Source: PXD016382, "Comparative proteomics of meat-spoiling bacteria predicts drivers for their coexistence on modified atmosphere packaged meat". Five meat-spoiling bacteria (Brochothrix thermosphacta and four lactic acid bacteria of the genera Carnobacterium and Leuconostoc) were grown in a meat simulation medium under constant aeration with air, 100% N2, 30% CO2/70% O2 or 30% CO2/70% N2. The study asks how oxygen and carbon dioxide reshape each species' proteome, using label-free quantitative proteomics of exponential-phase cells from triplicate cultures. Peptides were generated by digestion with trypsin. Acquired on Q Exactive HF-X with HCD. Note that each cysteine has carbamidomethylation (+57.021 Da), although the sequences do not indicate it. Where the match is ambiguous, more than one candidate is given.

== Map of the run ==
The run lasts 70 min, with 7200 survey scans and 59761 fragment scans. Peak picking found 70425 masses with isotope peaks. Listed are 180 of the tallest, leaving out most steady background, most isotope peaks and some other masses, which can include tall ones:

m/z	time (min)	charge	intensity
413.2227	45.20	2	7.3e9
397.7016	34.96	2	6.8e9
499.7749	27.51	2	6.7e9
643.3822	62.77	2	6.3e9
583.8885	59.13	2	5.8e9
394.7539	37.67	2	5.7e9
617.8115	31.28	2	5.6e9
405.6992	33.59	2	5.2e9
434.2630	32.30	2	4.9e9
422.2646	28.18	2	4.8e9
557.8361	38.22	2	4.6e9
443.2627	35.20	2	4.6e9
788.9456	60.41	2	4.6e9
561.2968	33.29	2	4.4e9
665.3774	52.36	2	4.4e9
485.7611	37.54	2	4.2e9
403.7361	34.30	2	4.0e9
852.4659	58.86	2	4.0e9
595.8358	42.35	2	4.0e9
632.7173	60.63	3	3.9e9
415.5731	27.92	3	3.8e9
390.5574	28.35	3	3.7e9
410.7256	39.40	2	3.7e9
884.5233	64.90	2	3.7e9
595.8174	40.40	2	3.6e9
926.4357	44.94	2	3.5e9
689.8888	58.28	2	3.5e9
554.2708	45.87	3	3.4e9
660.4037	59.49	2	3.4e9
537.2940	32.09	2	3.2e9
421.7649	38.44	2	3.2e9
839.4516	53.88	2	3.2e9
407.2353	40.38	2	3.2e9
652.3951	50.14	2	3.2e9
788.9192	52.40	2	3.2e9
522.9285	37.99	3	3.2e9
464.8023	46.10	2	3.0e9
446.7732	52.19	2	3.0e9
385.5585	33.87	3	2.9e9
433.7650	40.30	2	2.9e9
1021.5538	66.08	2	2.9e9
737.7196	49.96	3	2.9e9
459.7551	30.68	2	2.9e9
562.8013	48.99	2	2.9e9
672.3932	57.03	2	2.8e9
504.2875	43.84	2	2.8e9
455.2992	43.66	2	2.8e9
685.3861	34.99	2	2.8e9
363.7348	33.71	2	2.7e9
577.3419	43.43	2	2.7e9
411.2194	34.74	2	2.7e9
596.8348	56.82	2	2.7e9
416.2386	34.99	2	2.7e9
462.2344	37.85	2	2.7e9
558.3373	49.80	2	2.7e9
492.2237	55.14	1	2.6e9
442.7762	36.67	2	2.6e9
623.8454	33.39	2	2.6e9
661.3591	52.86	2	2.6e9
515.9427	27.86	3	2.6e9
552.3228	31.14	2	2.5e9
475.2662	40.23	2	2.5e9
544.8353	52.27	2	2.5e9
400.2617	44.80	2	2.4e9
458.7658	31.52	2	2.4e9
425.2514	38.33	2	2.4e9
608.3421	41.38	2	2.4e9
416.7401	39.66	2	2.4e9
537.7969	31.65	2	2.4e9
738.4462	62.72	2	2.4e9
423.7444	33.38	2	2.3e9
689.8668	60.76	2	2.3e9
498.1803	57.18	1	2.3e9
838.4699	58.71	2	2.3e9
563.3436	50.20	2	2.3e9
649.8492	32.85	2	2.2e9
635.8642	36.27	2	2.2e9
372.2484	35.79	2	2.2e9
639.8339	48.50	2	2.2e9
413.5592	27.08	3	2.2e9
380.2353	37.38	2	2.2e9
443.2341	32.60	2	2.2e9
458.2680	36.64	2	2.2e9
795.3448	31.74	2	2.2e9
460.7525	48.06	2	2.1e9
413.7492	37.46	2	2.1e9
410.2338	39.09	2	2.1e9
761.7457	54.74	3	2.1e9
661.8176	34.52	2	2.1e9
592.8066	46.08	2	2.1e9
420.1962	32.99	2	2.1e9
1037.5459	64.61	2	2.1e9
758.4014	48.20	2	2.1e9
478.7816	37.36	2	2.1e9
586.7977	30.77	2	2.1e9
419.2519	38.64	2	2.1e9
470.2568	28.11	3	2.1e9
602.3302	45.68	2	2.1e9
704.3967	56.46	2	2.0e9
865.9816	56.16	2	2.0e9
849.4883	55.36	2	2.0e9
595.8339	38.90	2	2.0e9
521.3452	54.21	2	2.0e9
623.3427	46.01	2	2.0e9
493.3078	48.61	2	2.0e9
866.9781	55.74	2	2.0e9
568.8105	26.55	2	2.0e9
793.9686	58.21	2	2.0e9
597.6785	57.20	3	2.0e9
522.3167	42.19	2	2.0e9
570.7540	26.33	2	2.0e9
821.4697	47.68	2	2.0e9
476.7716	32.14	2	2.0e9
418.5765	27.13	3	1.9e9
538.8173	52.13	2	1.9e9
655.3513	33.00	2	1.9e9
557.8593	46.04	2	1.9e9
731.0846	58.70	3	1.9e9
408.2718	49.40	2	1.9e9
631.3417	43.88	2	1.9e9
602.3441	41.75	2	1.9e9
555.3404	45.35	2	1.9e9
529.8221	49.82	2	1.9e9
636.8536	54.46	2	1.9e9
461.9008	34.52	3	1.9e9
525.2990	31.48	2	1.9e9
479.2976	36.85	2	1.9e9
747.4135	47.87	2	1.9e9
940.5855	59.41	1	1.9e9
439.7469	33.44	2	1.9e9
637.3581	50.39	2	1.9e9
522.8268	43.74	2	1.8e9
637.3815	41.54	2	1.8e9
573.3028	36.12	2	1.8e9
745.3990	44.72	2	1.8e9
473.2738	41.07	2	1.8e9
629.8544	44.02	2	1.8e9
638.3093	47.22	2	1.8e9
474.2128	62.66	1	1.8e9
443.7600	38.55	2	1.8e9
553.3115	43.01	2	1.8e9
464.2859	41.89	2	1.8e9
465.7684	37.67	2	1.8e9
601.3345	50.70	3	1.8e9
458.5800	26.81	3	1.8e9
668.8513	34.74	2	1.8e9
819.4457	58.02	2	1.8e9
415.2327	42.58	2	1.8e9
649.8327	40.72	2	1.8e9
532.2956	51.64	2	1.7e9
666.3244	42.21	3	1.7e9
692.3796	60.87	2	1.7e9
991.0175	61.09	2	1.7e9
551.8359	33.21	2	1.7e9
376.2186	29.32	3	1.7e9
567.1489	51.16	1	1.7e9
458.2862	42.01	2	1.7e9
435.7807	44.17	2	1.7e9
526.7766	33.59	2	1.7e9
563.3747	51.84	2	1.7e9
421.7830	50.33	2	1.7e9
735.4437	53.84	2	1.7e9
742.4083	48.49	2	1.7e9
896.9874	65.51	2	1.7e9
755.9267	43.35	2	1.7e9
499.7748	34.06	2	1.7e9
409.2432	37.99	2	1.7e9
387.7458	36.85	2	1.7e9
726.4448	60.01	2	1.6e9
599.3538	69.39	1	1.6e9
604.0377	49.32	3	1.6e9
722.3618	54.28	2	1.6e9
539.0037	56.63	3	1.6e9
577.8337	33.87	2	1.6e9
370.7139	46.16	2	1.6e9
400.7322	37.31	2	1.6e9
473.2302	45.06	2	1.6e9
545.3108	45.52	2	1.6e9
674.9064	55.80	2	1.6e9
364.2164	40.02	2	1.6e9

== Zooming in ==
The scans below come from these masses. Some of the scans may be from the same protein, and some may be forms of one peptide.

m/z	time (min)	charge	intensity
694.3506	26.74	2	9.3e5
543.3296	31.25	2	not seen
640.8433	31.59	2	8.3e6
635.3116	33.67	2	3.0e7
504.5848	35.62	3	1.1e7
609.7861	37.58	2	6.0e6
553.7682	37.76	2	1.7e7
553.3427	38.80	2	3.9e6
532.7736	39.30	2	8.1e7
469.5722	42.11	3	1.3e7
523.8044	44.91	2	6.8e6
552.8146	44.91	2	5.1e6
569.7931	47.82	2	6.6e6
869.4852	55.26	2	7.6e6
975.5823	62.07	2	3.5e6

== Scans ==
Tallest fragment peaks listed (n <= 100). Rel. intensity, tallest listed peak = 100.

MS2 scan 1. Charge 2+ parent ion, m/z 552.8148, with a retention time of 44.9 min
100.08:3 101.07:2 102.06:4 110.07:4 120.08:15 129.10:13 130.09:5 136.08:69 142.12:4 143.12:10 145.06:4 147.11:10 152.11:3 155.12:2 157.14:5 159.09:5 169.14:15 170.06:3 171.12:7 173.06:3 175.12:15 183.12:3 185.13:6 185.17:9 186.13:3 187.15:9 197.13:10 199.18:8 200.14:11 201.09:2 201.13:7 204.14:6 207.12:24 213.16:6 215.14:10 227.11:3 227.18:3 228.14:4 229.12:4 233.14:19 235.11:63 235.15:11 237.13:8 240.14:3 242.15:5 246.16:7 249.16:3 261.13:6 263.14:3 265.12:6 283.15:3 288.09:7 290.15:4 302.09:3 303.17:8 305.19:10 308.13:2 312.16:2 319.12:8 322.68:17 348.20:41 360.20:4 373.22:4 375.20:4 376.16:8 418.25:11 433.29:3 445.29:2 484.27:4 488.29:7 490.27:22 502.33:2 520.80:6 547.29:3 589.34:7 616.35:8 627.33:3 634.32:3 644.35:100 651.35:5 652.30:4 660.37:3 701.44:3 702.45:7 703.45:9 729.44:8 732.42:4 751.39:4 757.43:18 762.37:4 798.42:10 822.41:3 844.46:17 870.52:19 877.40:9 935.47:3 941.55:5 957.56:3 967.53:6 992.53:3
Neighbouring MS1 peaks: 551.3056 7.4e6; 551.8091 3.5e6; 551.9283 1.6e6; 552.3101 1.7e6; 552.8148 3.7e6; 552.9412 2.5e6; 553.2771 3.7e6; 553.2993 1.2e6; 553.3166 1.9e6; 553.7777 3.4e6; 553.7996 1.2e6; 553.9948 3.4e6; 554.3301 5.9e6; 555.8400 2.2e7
Fragment annotation: 102.06 = Imm-E | 136.08 = Imm-Y | 145.06 = int SG | 157.14 = int AL-CO | 175.12 = y1 | 185.13 = int AL | 199.18 = int LL-CO | 207.12 = a2 | 227.11 = int PE | 227.18 = int LL | 235.11 = b2 | 322.68 = y6 2+ | 348.20 = b3 | 418.25 = y4 | 547.29 = y5 | 644.35 = y6 | 757.43 = y7 | 870.52 = y8 | 941.55 = y9
Proposed peptides: {"YALLPESGVR": "very high, 99%"}
Protein: DUF2479 domain-containing protein (CNY62_01450, A0A1D2KT36)

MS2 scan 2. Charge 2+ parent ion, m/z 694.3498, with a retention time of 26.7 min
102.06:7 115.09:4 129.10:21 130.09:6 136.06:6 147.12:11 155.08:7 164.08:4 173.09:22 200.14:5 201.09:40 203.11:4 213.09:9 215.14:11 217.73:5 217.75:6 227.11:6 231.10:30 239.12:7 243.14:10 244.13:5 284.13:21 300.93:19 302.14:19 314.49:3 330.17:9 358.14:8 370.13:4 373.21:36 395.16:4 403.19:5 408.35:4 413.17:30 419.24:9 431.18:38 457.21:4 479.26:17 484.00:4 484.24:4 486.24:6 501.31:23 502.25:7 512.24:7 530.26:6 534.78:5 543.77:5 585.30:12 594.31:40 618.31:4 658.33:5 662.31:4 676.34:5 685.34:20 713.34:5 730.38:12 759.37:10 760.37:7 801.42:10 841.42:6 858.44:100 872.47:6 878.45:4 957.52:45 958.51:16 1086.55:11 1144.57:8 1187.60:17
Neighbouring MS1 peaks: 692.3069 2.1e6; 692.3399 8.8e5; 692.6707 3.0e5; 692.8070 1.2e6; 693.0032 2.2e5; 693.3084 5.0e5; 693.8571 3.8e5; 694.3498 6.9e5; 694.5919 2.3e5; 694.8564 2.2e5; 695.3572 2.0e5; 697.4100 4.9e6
Fragment annotation: 102.06 = Imm-E | 129.10 = y1-H2O | 130.09 = y1-NH3 | 147.12 = y1 | 173.09 = a2 | 201.09 = b2 | 213.09 = int ET-H2O | 227.11 = int PE | 231.10 = int ET | 244.13 = int DK | 284.13 = b3-H2O | 302.14 = b3 | 330.17 = int TEV | 358.14 = int GAND | 373.21 = y3 | 403.19 = a4 | 413.17 = b4-H2O | 431.18 = b4 | 479.26 = y9 2+ | 501.31 = y4 | 512.24 = b5-H2O | 530.26 = b5 | 534.78 = y10-H2O 2+ | 585.30 = y11-H2O 2+ | 594.31 = y11 2+ | 685.34 = parent-H2O 2+ | 730.38 = y6 | 801.42 = y7 | 841.42 = y8-NH3 | 858.44 = y8 | 957.52 = y9 | 1086.55 = y10 | 1187.60 = y11
Proposed peptides: {"AETEVGANDKPEK": "very high, 99%"}
Protein: Peptidyl-prolyl cis-trans isomerase (CNY62_12200, A0A1D2KVU9)

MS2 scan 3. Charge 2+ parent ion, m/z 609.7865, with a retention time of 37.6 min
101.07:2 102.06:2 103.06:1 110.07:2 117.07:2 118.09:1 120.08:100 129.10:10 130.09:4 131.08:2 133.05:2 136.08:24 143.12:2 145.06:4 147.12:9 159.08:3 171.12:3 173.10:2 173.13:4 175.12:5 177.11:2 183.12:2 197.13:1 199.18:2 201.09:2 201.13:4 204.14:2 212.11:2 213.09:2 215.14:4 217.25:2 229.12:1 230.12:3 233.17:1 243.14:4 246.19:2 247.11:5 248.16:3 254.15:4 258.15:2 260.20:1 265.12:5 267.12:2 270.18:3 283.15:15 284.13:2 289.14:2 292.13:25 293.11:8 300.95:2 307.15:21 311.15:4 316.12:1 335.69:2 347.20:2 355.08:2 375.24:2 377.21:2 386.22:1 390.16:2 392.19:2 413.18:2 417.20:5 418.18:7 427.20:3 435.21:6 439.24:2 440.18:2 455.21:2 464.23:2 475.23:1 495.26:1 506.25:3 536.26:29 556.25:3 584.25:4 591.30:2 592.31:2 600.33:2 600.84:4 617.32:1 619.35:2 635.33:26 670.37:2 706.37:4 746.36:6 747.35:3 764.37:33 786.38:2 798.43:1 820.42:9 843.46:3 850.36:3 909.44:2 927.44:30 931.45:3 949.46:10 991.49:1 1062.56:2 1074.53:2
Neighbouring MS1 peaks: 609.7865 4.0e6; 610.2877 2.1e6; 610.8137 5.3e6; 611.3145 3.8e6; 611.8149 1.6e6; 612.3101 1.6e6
Fragment annotation: 101.07 = Imm-Q | 102.06 = Imm-E | 117.07 = a2 | 120.08 = Imm-F | 129.10 = y1-H2O | 130.09 = y1-NH3 | 133.05 = Imm-C(cam) | 136.08 = Imm-Y | 145.06 = b2 | 147.12 = y1 | 173.13 = int VT-CO | 183.12 = int VT-H2O | 201.13 = int VT | 212.11 = int TQ-H2O | 229.12 = int EV | 230.12 = int TQ | 283.15 = int FY-CO | 289.14 = y2-H2O | 292.13 = b3 | 307.15 = y2 | 311.15 = int FY | 417.20 = y3-H2O | 418.18 = y3-NH3 | 435.21 = y3 | 464.23 = y7 2+ | 536.26 = y4 | 556.25 = a5 | 584.25 = b5 | 617.32 = y5-H2O | 635.33 = y5 | 746.36 = y6-H2O | 747.35 = y6-NH3 | 764.37 = y6 | 927.44 = y7
Proposed peptides: {"SGFYEVTQCK": "very high, 99%"}
Protein: DUF2479 domain-containing protein (CNY62_01450, A0A1D2KT36)

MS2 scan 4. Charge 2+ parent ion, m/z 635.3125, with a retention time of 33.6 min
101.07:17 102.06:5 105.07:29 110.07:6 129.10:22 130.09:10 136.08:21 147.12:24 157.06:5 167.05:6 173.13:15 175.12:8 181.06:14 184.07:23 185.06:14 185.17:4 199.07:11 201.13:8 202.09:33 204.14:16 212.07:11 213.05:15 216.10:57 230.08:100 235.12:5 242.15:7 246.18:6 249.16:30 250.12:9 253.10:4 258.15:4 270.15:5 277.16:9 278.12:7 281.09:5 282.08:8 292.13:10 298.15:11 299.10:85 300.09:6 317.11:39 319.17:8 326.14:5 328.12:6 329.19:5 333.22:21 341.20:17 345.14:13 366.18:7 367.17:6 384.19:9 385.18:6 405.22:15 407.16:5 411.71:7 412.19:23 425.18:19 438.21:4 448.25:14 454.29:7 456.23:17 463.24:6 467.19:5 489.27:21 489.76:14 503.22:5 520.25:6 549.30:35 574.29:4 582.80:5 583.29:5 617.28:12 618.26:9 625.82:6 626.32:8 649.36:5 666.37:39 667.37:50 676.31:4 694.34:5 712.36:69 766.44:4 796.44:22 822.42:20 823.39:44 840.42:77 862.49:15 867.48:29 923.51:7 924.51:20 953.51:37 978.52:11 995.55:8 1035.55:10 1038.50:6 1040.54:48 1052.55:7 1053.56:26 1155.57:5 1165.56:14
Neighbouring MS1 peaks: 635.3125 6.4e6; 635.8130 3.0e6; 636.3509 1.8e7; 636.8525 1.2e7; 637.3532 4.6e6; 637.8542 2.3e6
Fragment annotation: 101.07 = Imm-Q | 129.10 = y1-H2O | 130.09 = y1-NH3 | 136.08 = Imm-Y | 147.12 = y1 | 173.13 = int SI-CO | 201.13 = int SI | 202.09 = a2 | 212.07 = b2-H2O | 213.05 = b2-NH3 | 230.08 = b2 | 242.15 = int IQ | 246.18 = y2 | 292.13 = int QY | 299.10 = b3-H2O | 300.09 = b3-NH3 | 317.11 = b3 | 329.19 = int SIQ | 333.22 = y3 | 405.22 = int IQY | 411.71 = y7-H2O 2+ | 412.19 = b4-H2O | 448.25 = y4 | 549.30 = y5 | 712.36 = y6 | 822.42 = y7-H2O | 823.39 = y7-NH3 | 840.42 = y7 | 953.51 = y8 | 1040.54 = y9 | 1155.57 = y10
Proposed peptides: {"NDSIQYTDSVK": "very high, 99%"}
Protein: Peptidyl-prolyl cis-trans isomerase (CNY62_12200, A0A1D2KVU9)

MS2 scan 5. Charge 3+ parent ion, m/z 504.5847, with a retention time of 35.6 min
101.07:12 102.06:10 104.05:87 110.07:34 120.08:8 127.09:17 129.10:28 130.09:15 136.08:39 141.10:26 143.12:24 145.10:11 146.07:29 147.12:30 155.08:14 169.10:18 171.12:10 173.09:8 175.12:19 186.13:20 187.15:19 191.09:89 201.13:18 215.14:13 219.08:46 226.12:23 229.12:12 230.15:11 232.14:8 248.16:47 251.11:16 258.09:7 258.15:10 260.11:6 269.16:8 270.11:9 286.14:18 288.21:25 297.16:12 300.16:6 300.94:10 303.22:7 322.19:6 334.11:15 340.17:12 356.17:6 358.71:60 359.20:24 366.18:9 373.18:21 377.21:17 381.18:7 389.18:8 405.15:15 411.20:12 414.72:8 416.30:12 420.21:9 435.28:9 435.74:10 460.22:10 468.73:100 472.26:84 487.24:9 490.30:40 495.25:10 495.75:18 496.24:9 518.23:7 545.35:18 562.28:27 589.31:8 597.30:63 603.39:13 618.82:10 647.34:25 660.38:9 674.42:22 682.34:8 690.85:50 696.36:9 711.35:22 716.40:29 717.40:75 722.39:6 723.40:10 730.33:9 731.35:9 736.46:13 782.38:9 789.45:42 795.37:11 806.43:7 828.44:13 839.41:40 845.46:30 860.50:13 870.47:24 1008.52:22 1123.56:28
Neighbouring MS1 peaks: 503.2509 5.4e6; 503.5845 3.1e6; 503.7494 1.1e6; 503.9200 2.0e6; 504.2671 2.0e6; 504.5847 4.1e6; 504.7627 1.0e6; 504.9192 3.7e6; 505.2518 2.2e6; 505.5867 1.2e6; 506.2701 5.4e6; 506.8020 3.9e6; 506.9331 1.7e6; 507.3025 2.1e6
Fragment annotation: 101.07 = Imm-Q | 102.06 = Imm-E | 104.05 = Imm-M | 129.10 = y1-H2O | 130.09 = y1-NH3 | 136.08 = Imm-Y | 147.12 = y1 | 191.09 = a2 | 219.08 = b2 | 258.09 = b3-H2O | 258.15 = int SGI | 286.14 = int GID | 303.22 = y2 | 359.20 = y6 2+ | 373.18 = int SGID | 414.72 = y7-NH3 2+ | 416.30 = y3 | 545.35 = y4 | 562.28 = y9 2+ | 618.82 = y10 2+ | 647.34 = y11 2+ | 660.38 = y5 | 682.34 = y12-NH3 2+ | 690.85 = y12 2+ | 717.40 = y6 | 828.44 = y7-NH3 | 845.46 = y7 | 1008.52 = y8 | 1123.56 = y9
Proposed peptides: {"MSGIDYQGDEIRK": "very high, 99%"}
Protein: Potassium-transporting ATPase ATP-binding subunit (kdpB, A0A2X0RXI4)
Likely co-fragmented peptide: M[+15.9949]ADAIIETK (2+), giving 248.16 = y2 | 334.11 = b3 | 377.21 = y3 | 405.15 = b4 | 490.30 = y4 | 518.23 = b5 | 674.42 = y6 | 789.45 = y7

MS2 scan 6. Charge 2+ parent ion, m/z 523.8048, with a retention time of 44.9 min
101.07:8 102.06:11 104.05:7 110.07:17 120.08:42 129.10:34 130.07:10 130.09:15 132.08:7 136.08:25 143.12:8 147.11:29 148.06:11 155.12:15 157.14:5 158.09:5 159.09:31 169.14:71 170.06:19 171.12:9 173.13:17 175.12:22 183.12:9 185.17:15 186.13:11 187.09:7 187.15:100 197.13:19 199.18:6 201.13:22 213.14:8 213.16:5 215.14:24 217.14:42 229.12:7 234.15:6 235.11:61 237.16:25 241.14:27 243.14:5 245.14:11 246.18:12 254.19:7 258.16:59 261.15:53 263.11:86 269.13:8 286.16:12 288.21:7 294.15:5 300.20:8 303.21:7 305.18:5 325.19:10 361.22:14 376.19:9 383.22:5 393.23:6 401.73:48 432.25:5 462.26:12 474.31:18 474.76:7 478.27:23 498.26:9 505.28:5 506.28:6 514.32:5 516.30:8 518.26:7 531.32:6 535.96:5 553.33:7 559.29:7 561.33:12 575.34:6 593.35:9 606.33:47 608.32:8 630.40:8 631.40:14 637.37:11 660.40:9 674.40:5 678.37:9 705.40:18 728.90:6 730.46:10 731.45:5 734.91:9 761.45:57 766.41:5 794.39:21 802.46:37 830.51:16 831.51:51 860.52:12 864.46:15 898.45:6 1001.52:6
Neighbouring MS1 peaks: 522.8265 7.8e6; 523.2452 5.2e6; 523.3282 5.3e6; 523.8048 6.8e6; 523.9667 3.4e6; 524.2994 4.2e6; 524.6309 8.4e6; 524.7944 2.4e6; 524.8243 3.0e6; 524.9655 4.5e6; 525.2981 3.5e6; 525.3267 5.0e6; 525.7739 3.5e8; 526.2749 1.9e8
Fragment annotation: 102.06 = Imm-E | 129.10 = y1-H2O | 130.09 = y1-NH3 | 147.11 = y1 | 159.09 = Imm-W | 246.18 = y2 | 258.16 = a2 | 286.16 = b2 | 462.26 = y4 | 561.33 = y5 | 660.40 = y6 | 761.45 = y7 | 860.52 = y8
Proposed peptides: {"WVTVVSEVK": "high, 90%"}
Protein: DUF2479 domain-containing protein (CNY62_01450, A0A1D2KT36)
Likely co-fragmented peptide: TITVVVEGVK (2+), giving 215.14 = b2 | 303.21 = y3 | 432.25 = y4 | 630.40 = y6 | 830.51 = y8

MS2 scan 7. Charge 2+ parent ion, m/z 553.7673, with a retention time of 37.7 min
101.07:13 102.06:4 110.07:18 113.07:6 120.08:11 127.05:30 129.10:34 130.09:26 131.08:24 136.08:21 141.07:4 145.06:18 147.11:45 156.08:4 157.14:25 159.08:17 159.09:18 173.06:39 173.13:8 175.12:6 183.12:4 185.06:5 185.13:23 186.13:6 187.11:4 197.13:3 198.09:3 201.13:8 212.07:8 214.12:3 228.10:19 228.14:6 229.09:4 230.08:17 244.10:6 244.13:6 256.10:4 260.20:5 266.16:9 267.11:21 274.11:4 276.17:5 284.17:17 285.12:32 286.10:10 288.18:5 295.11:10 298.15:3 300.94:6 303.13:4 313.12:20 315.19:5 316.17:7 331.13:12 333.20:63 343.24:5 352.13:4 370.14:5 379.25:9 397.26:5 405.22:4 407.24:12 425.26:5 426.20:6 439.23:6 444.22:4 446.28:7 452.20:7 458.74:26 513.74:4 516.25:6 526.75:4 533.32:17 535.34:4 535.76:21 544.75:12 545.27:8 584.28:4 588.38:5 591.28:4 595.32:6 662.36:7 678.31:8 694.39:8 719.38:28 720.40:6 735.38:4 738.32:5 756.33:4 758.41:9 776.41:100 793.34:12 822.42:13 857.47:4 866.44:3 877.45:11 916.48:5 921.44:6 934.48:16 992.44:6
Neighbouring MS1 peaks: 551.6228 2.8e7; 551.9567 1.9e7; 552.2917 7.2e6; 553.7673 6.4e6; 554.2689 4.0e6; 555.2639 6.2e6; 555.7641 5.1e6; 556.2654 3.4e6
Fragment annotation: 102.06 = Imm-E | 129.10 = y1-H2O | 130.09 = y1-NH3 | 131.08 = int GT-CO | 141.07 = int GT-H2O | 145.06 = a2 | 147.11 = y1 | 159.08 = int GT | 159.09 = Imm-W | 173.06 = b2 | 173.13 = int SI-CO | 183.12 = int SI-H2O | 201.13 = int SI | 212.07 = b3-H2O | 230.08 = b3 | 244.10 = int GGE | 256.10 = int DGT-H2O | 274.11 = int DGT | 303.13 = a4 | 313.12 = b4-H2O | 315.19 = y2-H2O | 316.17 = y2-NH3 | 331.13 = b4 | 333.20 = y2 | 370.14 = b5-H2O | 439.23 = y8 2+ | 446.28 = y3 | 458.74 = y9-H2O 2+ | 516.25 = y10-H2O 2+ | 533.32 = y4 | 662.36 = y5 | 719.38 = y6 | 756.33 = b9-H2O | 776.41 = y7 | 877.45 = y8 | 934.48 = y9
Proposed peptides: {"GDGTGGESIWK": "very high, 99%"}
Protein: Peptidyl-prolyl cis-trans isomerase (CNY62_12200, A0A1D2KVU9)

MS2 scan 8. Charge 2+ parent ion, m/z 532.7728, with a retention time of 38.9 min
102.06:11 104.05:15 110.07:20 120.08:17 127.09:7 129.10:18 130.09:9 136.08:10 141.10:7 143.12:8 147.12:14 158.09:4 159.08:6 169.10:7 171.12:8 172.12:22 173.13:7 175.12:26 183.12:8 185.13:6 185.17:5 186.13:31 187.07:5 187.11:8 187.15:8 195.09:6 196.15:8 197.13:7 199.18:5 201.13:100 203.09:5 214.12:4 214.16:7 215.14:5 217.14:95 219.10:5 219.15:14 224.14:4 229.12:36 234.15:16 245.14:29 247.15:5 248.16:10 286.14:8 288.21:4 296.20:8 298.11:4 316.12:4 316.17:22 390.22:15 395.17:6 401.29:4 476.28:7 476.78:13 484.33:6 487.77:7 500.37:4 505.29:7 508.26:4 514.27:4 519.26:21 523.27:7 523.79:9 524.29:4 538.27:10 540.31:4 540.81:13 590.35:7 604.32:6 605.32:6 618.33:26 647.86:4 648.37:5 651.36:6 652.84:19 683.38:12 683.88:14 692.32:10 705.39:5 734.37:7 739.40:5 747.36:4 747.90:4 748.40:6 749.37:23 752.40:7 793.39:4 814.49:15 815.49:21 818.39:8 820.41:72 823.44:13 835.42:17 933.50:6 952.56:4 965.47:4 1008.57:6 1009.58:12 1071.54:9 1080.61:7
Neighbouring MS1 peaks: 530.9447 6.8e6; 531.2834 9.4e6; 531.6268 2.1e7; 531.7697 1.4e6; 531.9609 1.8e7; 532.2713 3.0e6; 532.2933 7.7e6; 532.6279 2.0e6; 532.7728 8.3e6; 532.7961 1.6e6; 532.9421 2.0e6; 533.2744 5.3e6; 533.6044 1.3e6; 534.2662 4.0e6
Fragment annotation: 102.06 = Imm-E | 104.05 = Imm-M | 158.09 = y1-NH3 | 175.12 = y1 | 217.14 = a2 | 245.14 = b2 | 286.14 = int VEG | 316.17 = b3 | 390.22 = y4 | 519.26 = y5 | 618.33 = y6 | 749.37 = y7 | 820.41 = y8 | 933.50 = y9
Proposed peptides: {"MIAMVEGSAR": "very high, 99%"}
Protein: Potassium-transporting ATPase ATP-binding subunit (kdpB, A0A2X0RXI4)

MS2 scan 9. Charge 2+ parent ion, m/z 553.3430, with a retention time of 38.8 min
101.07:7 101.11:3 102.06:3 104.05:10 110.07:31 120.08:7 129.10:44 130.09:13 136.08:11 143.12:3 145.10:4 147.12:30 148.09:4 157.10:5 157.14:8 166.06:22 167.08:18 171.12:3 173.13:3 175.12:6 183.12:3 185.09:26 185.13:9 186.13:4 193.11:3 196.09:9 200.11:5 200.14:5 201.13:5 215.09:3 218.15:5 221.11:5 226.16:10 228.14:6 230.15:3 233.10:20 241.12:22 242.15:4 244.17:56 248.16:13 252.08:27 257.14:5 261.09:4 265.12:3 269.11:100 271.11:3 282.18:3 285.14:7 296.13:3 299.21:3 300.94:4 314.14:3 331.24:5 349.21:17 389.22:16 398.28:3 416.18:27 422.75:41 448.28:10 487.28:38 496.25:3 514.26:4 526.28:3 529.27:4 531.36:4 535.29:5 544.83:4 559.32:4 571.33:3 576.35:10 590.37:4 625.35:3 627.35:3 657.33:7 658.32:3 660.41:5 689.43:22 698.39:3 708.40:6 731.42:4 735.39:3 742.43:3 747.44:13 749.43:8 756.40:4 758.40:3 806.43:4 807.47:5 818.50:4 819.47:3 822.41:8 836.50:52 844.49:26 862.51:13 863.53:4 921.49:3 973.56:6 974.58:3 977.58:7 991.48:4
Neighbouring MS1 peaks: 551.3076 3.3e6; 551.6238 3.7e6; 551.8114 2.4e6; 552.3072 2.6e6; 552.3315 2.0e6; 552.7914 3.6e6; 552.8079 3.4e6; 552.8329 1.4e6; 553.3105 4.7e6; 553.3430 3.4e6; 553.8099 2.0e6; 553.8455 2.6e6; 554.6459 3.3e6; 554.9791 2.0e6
Fragment annotation: 101.11 = a1 | 129.10 = y1-H2O | 130.09 = y1-NH3 | 136.08 = Imm-Y | 147.12 = y1 | 186.13 = b2 | 226.16 = y2-H2O | 244.17 = y2 | 282.18 = b3-NH3 | 299.21 = b3 | 398.28 = b4 | 544.83 = parent-NH3 2+ | 708.40 = y6 | 731.42 = b7-H2O | 749.43 = b7 | 807.47 = y7 | 862.51 = b8 | 977.58 = y9
Proposed peptides: {"KGIVSYTIPK": "very high, 99%"}
Protein: DUF2479 domain-containing protein (CNY62_01450, A0A1D2KT36)
Likely co-fragmented peptide: MHFIQVTTK (2+), giving 248.16 = y2 | 269.11 = b2 | 349.21 = y3 | 416.18 = b3 | 448.28 = y4 | 529.27 = b4 | 576.35 = y5 | 657.33 = b5 | 689.43 = y6 | 836.50 = y7 | 973.56 = y8

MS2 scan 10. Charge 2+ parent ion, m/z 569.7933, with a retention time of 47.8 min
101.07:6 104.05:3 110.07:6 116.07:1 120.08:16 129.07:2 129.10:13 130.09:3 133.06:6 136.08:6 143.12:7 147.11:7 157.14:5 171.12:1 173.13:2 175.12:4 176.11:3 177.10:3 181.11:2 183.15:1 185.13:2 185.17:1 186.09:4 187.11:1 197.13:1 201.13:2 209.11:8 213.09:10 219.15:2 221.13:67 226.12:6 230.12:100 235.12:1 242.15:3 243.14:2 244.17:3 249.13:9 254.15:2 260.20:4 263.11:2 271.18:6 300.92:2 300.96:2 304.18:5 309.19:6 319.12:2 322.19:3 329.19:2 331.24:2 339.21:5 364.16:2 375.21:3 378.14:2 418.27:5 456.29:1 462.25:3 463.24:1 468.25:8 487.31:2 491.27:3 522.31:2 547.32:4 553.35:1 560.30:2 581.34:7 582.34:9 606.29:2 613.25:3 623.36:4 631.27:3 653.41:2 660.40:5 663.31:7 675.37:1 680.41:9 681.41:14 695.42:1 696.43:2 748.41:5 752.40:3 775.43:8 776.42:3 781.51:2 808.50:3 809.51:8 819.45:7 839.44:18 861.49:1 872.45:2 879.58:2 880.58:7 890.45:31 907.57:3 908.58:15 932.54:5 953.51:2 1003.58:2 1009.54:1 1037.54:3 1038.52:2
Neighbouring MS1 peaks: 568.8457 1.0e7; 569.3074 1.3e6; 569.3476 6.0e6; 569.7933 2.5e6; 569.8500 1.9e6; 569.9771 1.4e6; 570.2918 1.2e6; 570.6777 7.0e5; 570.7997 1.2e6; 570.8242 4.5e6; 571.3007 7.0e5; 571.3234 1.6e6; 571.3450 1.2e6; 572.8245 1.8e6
Fragment annotation: 120.08 = Imm-F | 129.10 = y1-H2O | 130.09 = y1-NH3 | 147.11 = y1 | 221.13 = a2 | 249.13 = b2 | 260.20 = y2 | 322.19 = y6-NH3 2+ | 331.24 = y3 | 364.16 = b3 | 378.14 = int FDD | 418.27 = y4 | 547.32 = y5 | 660.40 = y6 | 775.43 = y7 | 872.45 = y8-H2O | 890.45 = y8 | 1037.54 = y9
Proposed peptides: {"TFDDLESAIK": "very high, 99%"}
Protein: DUF2479 domain-containing protein (CNY62_01450, A0A1D2KT36)

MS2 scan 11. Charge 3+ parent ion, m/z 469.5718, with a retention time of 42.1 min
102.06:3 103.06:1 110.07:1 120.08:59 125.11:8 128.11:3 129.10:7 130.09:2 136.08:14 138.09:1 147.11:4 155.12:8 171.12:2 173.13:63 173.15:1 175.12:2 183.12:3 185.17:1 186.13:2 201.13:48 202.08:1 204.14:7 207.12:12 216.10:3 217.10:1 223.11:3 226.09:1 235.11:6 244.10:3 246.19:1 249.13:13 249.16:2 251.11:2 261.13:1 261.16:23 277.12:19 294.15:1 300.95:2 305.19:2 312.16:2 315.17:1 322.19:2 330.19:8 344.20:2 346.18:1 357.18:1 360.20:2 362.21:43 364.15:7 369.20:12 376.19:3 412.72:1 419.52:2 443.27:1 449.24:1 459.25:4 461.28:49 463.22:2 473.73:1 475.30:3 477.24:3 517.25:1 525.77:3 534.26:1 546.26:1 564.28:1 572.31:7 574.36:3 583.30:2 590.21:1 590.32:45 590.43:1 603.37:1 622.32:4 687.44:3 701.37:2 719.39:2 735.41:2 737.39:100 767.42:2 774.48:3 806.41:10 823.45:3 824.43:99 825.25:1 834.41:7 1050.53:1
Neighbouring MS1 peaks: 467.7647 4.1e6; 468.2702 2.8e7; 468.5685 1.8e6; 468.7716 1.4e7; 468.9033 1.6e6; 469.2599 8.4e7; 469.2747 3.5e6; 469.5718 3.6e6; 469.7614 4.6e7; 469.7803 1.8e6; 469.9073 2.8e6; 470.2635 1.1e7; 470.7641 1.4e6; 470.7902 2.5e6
Fragment annotation: 102.06 = Imm-E | 110.07 = Imm-H | 120.08 = Imm-F | 136.08 = Imm-Y | 175.12 = y1 | 216.10 = a2 | 226.09 = b2-H2O | 244.10 = b2 | 322.19 = y2 | 357.18 = b3 | 459.25 = y3 | 473.73 = y7-NH3 2+ | 517.25 = y8-NH3 2+ | 525.77 = y8 2+ | 622.32 = y4 | 735.41 = y5 | 1050.53 = y8
Proposed peptides: {"NEISNNLYHFR": "high, 90%"}
Protein: Peptidyl-prolyl cis-trans isomerase (CNY62_12200, A0A1D2KVU9)
Likely co-fragmented peptide: LSFEVTGGK (2+), giving 147.11 = y1 | 201.13 = b2 | 204.14 = y2 | 261.16 = y3 | 362.21 = y4 | 461.28 = y5 | 477.24 = b4 | 590.32 = y6 | 737.39 = y7 | 824.43 = y8

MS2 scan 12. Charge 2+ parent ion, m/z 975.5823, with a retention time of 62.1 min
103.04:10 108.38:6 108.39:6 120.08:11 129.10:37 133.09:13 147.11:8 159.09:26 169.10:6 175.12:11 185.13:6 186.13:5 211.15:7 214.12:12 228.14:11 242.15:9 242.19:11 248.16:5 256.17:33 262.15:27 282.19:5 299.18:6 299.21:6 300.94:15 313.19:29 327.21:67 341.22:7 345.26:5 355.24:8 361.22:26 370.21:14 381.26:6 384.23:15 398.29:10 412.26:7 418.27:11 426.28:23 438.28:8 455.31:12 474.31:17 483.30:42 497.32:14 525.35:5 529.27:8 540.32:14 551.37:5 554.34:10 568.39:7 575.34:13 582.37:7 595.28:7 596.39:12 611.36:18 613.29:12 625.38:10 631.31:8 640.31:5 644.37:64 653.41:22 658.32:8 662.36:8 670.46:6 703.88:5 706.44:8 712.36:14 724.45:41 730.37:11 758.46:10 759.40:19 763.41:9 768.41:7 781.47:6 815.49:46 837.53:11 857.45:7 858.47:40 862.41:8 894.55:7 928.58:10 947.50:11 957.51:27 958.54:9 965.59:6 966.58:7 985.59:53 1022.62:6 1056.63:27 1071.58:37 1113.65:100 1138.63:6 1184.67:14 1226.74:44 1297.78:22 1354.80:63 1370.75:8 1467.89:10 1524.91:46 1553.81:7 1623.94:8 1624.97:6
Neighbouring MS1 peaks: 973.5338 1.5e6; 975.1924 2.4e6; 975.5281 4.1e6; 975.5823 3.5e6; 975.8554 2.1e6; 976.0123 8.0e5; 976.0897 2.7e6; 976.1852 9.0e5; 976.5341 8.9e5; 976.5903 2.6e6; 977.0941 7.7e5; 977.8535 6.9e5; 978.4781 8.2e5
Fragment annotation: 129.10 = y1-H2O | 147.11 = y1 | 228.14 = b3 | 242.19 = y2-H2O | 341.22 = b4 | 551.37 = b6 | 965.59 = parent-H2O 2+ | 1184.67 = y10
Proposed peptides: {"GLGLIPGRVERLPESNLK selected as M+2": "very low, 30%"}
Protein: Imidazole glycerol phosphate synthase subunit HisH (hisH, A0A1D2L7J4), if the peptide is right

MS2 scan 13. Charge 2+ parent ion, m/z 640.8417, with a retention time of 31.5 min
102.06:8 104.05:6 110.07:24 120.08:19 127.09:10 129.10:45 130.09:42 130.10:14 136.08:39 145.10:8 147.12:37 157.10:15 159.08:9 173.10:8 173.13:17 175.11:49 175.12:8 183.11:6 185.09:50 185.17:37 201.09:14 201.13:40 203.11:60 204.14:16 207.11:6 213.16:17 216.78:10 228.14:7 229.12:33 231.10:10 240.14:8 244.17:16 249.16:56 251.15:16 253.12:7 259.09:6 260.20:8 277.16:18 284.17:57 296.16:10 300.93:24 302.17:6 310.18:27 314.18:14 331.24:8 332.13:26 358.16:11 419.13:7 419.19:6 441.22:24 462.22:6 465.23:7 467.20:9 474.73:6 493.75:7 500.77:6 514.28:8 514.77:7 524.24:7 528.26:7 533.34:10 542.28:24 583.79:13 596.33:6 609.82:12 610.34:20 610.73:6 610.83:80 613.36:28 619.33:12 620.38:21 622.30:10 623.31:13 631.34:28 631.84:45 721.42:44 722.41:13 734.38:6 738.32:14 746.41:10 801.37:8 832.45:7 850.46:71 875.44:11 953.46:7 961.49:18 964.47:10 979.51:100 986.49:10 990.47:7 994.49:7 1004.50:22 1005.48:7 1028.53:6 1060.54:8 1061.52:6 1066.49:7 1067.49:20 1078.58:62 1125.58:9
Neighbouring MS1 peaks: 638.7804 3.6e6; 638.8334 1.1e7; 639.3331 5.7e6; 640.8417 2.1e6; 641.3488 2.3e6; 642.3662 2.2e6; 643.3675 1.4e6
Fragment annotation: 102.06 = Imm-E | 129.10 = y1-H2O | 130.09 = y1-NH3 | 147.12 = y1 | 175.11 = a2 | 185.09 = b2-H2O | 203.11 = b2 | 260.20 = y2 | 284.17 = b3-H2O | 302.17 = b3 | 331.24 = y3 | 358.16 = int VEE | 533.34 = y5 | 620.38 = y6 | 631.84 = parent-H2O 2+ | 721.42 = y7 | 832.45 = y8-H2O | 850.46 = y8 | 961.49 = y9-H2O | 979.51 = y9 | 1078.58 = y10
Proposed peptides: {"TTVEETSTTAIK": "very high, 99%"}
Protein: DUF2479 domain-containing protein (CNY62_01450, A0A1D2KT36)

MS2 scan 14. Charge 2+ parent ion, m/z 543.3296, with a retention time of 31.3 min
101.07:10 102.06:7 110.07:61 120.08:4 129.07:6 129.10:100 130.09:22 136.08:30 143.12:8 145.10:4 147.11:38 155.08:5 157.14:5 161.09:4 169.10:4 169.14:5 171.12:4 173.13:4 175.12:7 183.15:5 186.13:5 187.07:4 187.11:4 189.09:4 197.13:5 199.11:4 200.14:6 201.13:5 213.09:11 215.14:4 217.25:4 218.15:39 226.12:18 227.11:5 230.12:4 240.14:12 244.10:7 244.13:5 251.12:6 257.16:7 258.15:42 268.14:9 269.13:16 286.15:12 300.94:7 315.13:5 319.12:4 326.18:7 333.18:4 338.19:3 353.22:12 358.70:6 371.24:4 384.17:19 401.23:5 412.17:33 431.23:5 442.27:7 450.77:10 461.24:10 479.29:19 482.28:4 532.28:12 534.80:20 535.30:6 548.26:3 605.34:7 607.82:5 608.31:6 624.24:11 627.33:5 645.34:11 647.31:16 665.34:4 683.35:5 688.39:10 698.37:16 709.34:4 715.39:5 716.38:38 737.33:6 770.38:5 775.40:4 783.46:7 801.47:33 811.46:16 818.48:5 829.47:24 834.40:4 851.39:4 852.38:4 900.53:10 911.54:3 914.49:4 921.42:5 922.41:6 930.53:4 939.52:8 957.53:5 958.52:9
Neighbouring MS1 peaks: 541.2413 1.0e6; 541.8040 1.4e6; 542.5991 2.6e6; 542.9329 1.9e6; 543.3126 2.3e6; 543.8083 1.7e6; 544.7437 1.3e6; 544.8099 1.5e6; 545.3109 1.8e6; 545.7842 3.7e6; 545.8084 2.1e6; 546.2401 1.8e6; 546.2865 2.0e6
Fragment annotation: 130.09 = y1-NH3 | 147.11 = y1 | 240.14 = b2-NH3 | 258.15 = y2-NH3 | 358.70 = y6 2+ | 534.80 = parent-NH3 2+ | 627.33 = b5 | 698.37 = b6 | 716.38 = y6 | 783.46 = a7 | 811.46 = b7 | 829.47 = y7 | 939.52 = b8 | 957.53 = y8
Proposed peptides: {"KQLEQALQK": "very high, 98%"}
Protein: Putative transcriptional regulator MtlR with PTS EIIAB components (BTBSAS_60105, A0A2X0QN94)

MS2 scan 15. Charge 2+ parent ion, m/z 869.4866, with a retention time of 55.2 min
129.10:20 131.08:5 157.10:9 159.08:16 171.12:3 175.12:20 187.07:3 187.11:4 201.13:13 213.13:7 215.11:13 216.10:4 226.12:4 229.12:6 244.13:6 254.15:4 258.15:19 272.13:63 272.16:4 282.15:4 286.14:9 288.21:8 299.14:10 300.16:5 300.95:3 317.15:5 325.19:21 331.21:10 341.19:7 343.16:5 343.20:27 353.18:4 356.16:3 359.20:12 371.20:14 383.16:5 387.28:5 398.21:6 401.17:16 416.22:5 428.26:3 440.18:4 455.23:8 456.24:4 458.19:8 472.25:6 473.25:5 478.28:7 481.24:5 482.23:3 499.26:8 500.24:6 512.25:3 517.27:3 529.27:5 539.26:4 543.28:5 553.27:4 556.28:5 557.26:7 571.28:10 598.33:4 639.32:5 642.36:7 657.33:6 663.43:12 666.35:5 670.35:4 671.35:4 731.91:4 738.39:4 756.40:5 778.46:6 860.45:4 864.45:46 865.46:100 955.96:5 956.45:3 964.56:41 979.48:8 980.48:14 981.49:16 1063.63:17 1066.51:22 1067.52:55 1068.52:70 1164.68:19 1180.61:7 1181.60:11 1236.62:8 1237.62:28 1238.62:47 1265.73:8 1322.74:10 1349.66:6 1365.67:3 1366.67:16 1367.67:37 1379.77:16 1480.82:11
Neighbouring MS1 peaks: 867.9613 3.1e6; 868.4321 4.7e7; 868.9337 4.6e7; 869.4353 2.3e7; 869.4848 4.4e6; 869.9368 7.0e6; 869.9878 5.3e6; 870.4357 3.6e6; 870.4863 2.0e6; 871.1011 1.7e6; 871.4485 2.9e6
Fragment annotation: 131.08 = a2 | 159.08 = b2 | 175.12 = y1 | 254.15 = int AVT-H2O | 258.15 = b3 | 272.16 = int AVT | 288.21 = y2 | 317.15 = int TGGT | 341.19 = b4-H2O | 359.20 = b4 | 387.28 = y3 | 398.21 = b5-H2O | 416.22 = b5 | 455.23 = b6-H2O | 473.25 = b6 | 556.28 = b7-H2O | 657.33 = b8-H2O | 663.43 = y5 | 731.91 = y14-H2O 2+ | 756.40 = b9-H2O | 778.46 = y6 | 964.56 = y8 | 1063.63 = y9 | 1164.68 = y10 | 1265.73 = y11 | 1322.74 = y12 | 1379.77 = y13 | 1480.82 = y14
Proposed peptides: {"SAVTGGTTVVSDYLVIR": "very high, 99%"}
Protein: Potassium-transporting ATPase ATP-binding subunit (kdpB, A0A2X0RXI4)

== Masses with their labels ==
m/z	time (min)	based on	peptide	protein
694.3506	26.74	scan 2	AETEVGANDKPEK	Peptidyl-prolyl cis-trans isomerase (A0A1D2KVU9)
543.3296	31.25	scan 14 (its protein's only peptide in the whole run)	KQLEQALQK	Putative transcriptional regulator MtlR with PTS EIIAB components (A0A2X0QN94) (rests on one peptide)
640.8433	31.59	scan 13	TTVEETSTTAIK	DUF2479 domain-containing protein (A0A1D2KT36)
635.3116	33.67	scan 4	NDSIQYTDSVK	Peptidyl-prolyl cis-trans isomerase (A0A1D2KVU9)
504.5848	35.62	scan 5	MSGIDYQGDEIRK	kdpB
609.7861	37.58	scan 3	SGFYEVTQCK	DUF2479 domain-containing protein (A0A1D2KT36)
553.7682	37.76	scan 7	GDGTGGESIWK	Peptidyl-prolyl cis-trans isomerase (A0A1D2KVU9)
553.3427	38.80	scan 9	KGIVSYTIPK	DUF2479 domain-containing protein (A0A1D2KT36)
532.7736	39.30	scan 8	MIAMVEGSAR	kdpB
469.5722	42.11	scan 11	NEISNNLYHFR	Peptidyl-prolyl cis-trans isomerase (A0A1D2KVU9)
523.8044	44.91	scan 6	WVTVVSEVK	DUF2479 domain-containing protein (A0A1D2KT36)
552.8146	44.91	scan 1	YALLPESGVR	DUF2479 domain-containing protein (A0A1D2KT36)
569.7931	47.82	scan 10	TFDDLESAIK	DUF2479 domain-containing protein (A0A1D2KT36)
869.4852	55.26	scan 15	SAVTGGTTVVSDYLVIR	kdpB
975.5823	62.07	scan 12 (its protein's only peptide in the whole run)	GLGLIPGRVERLPESNLK selected as M+2 (only a guess)	hisH, if the peptide is right (rests on one peptide)

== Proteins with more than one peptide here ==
- Scans 1, 3, 6, 9, 10 and 13: 6 peptides of DUF2479 domain-containing protein (CNY62_01450, A0A1D2KT36). These scans cover residues 80-89, 139-148, 221-232, 337-345, 352-361 and 375-384 of its 565 residues.
- Scans 2, 4, 7 and 11: 4 peptides of Peptidyl-prolyl cis-trans isomerase (CNY62_12200, A0A1D2KVU9). These scans cover residues 117-127, 132-142, 174-184 and 217-229 of its 240 residues.
- Scans 5, 8 and 15: 3 peptides of Potassium-transporting ATPase ATP-binding subunit (kdpB, A0A2X0RXI4). These scans cover residues 169-185, 198-207 and 384-396 of its 683 residues.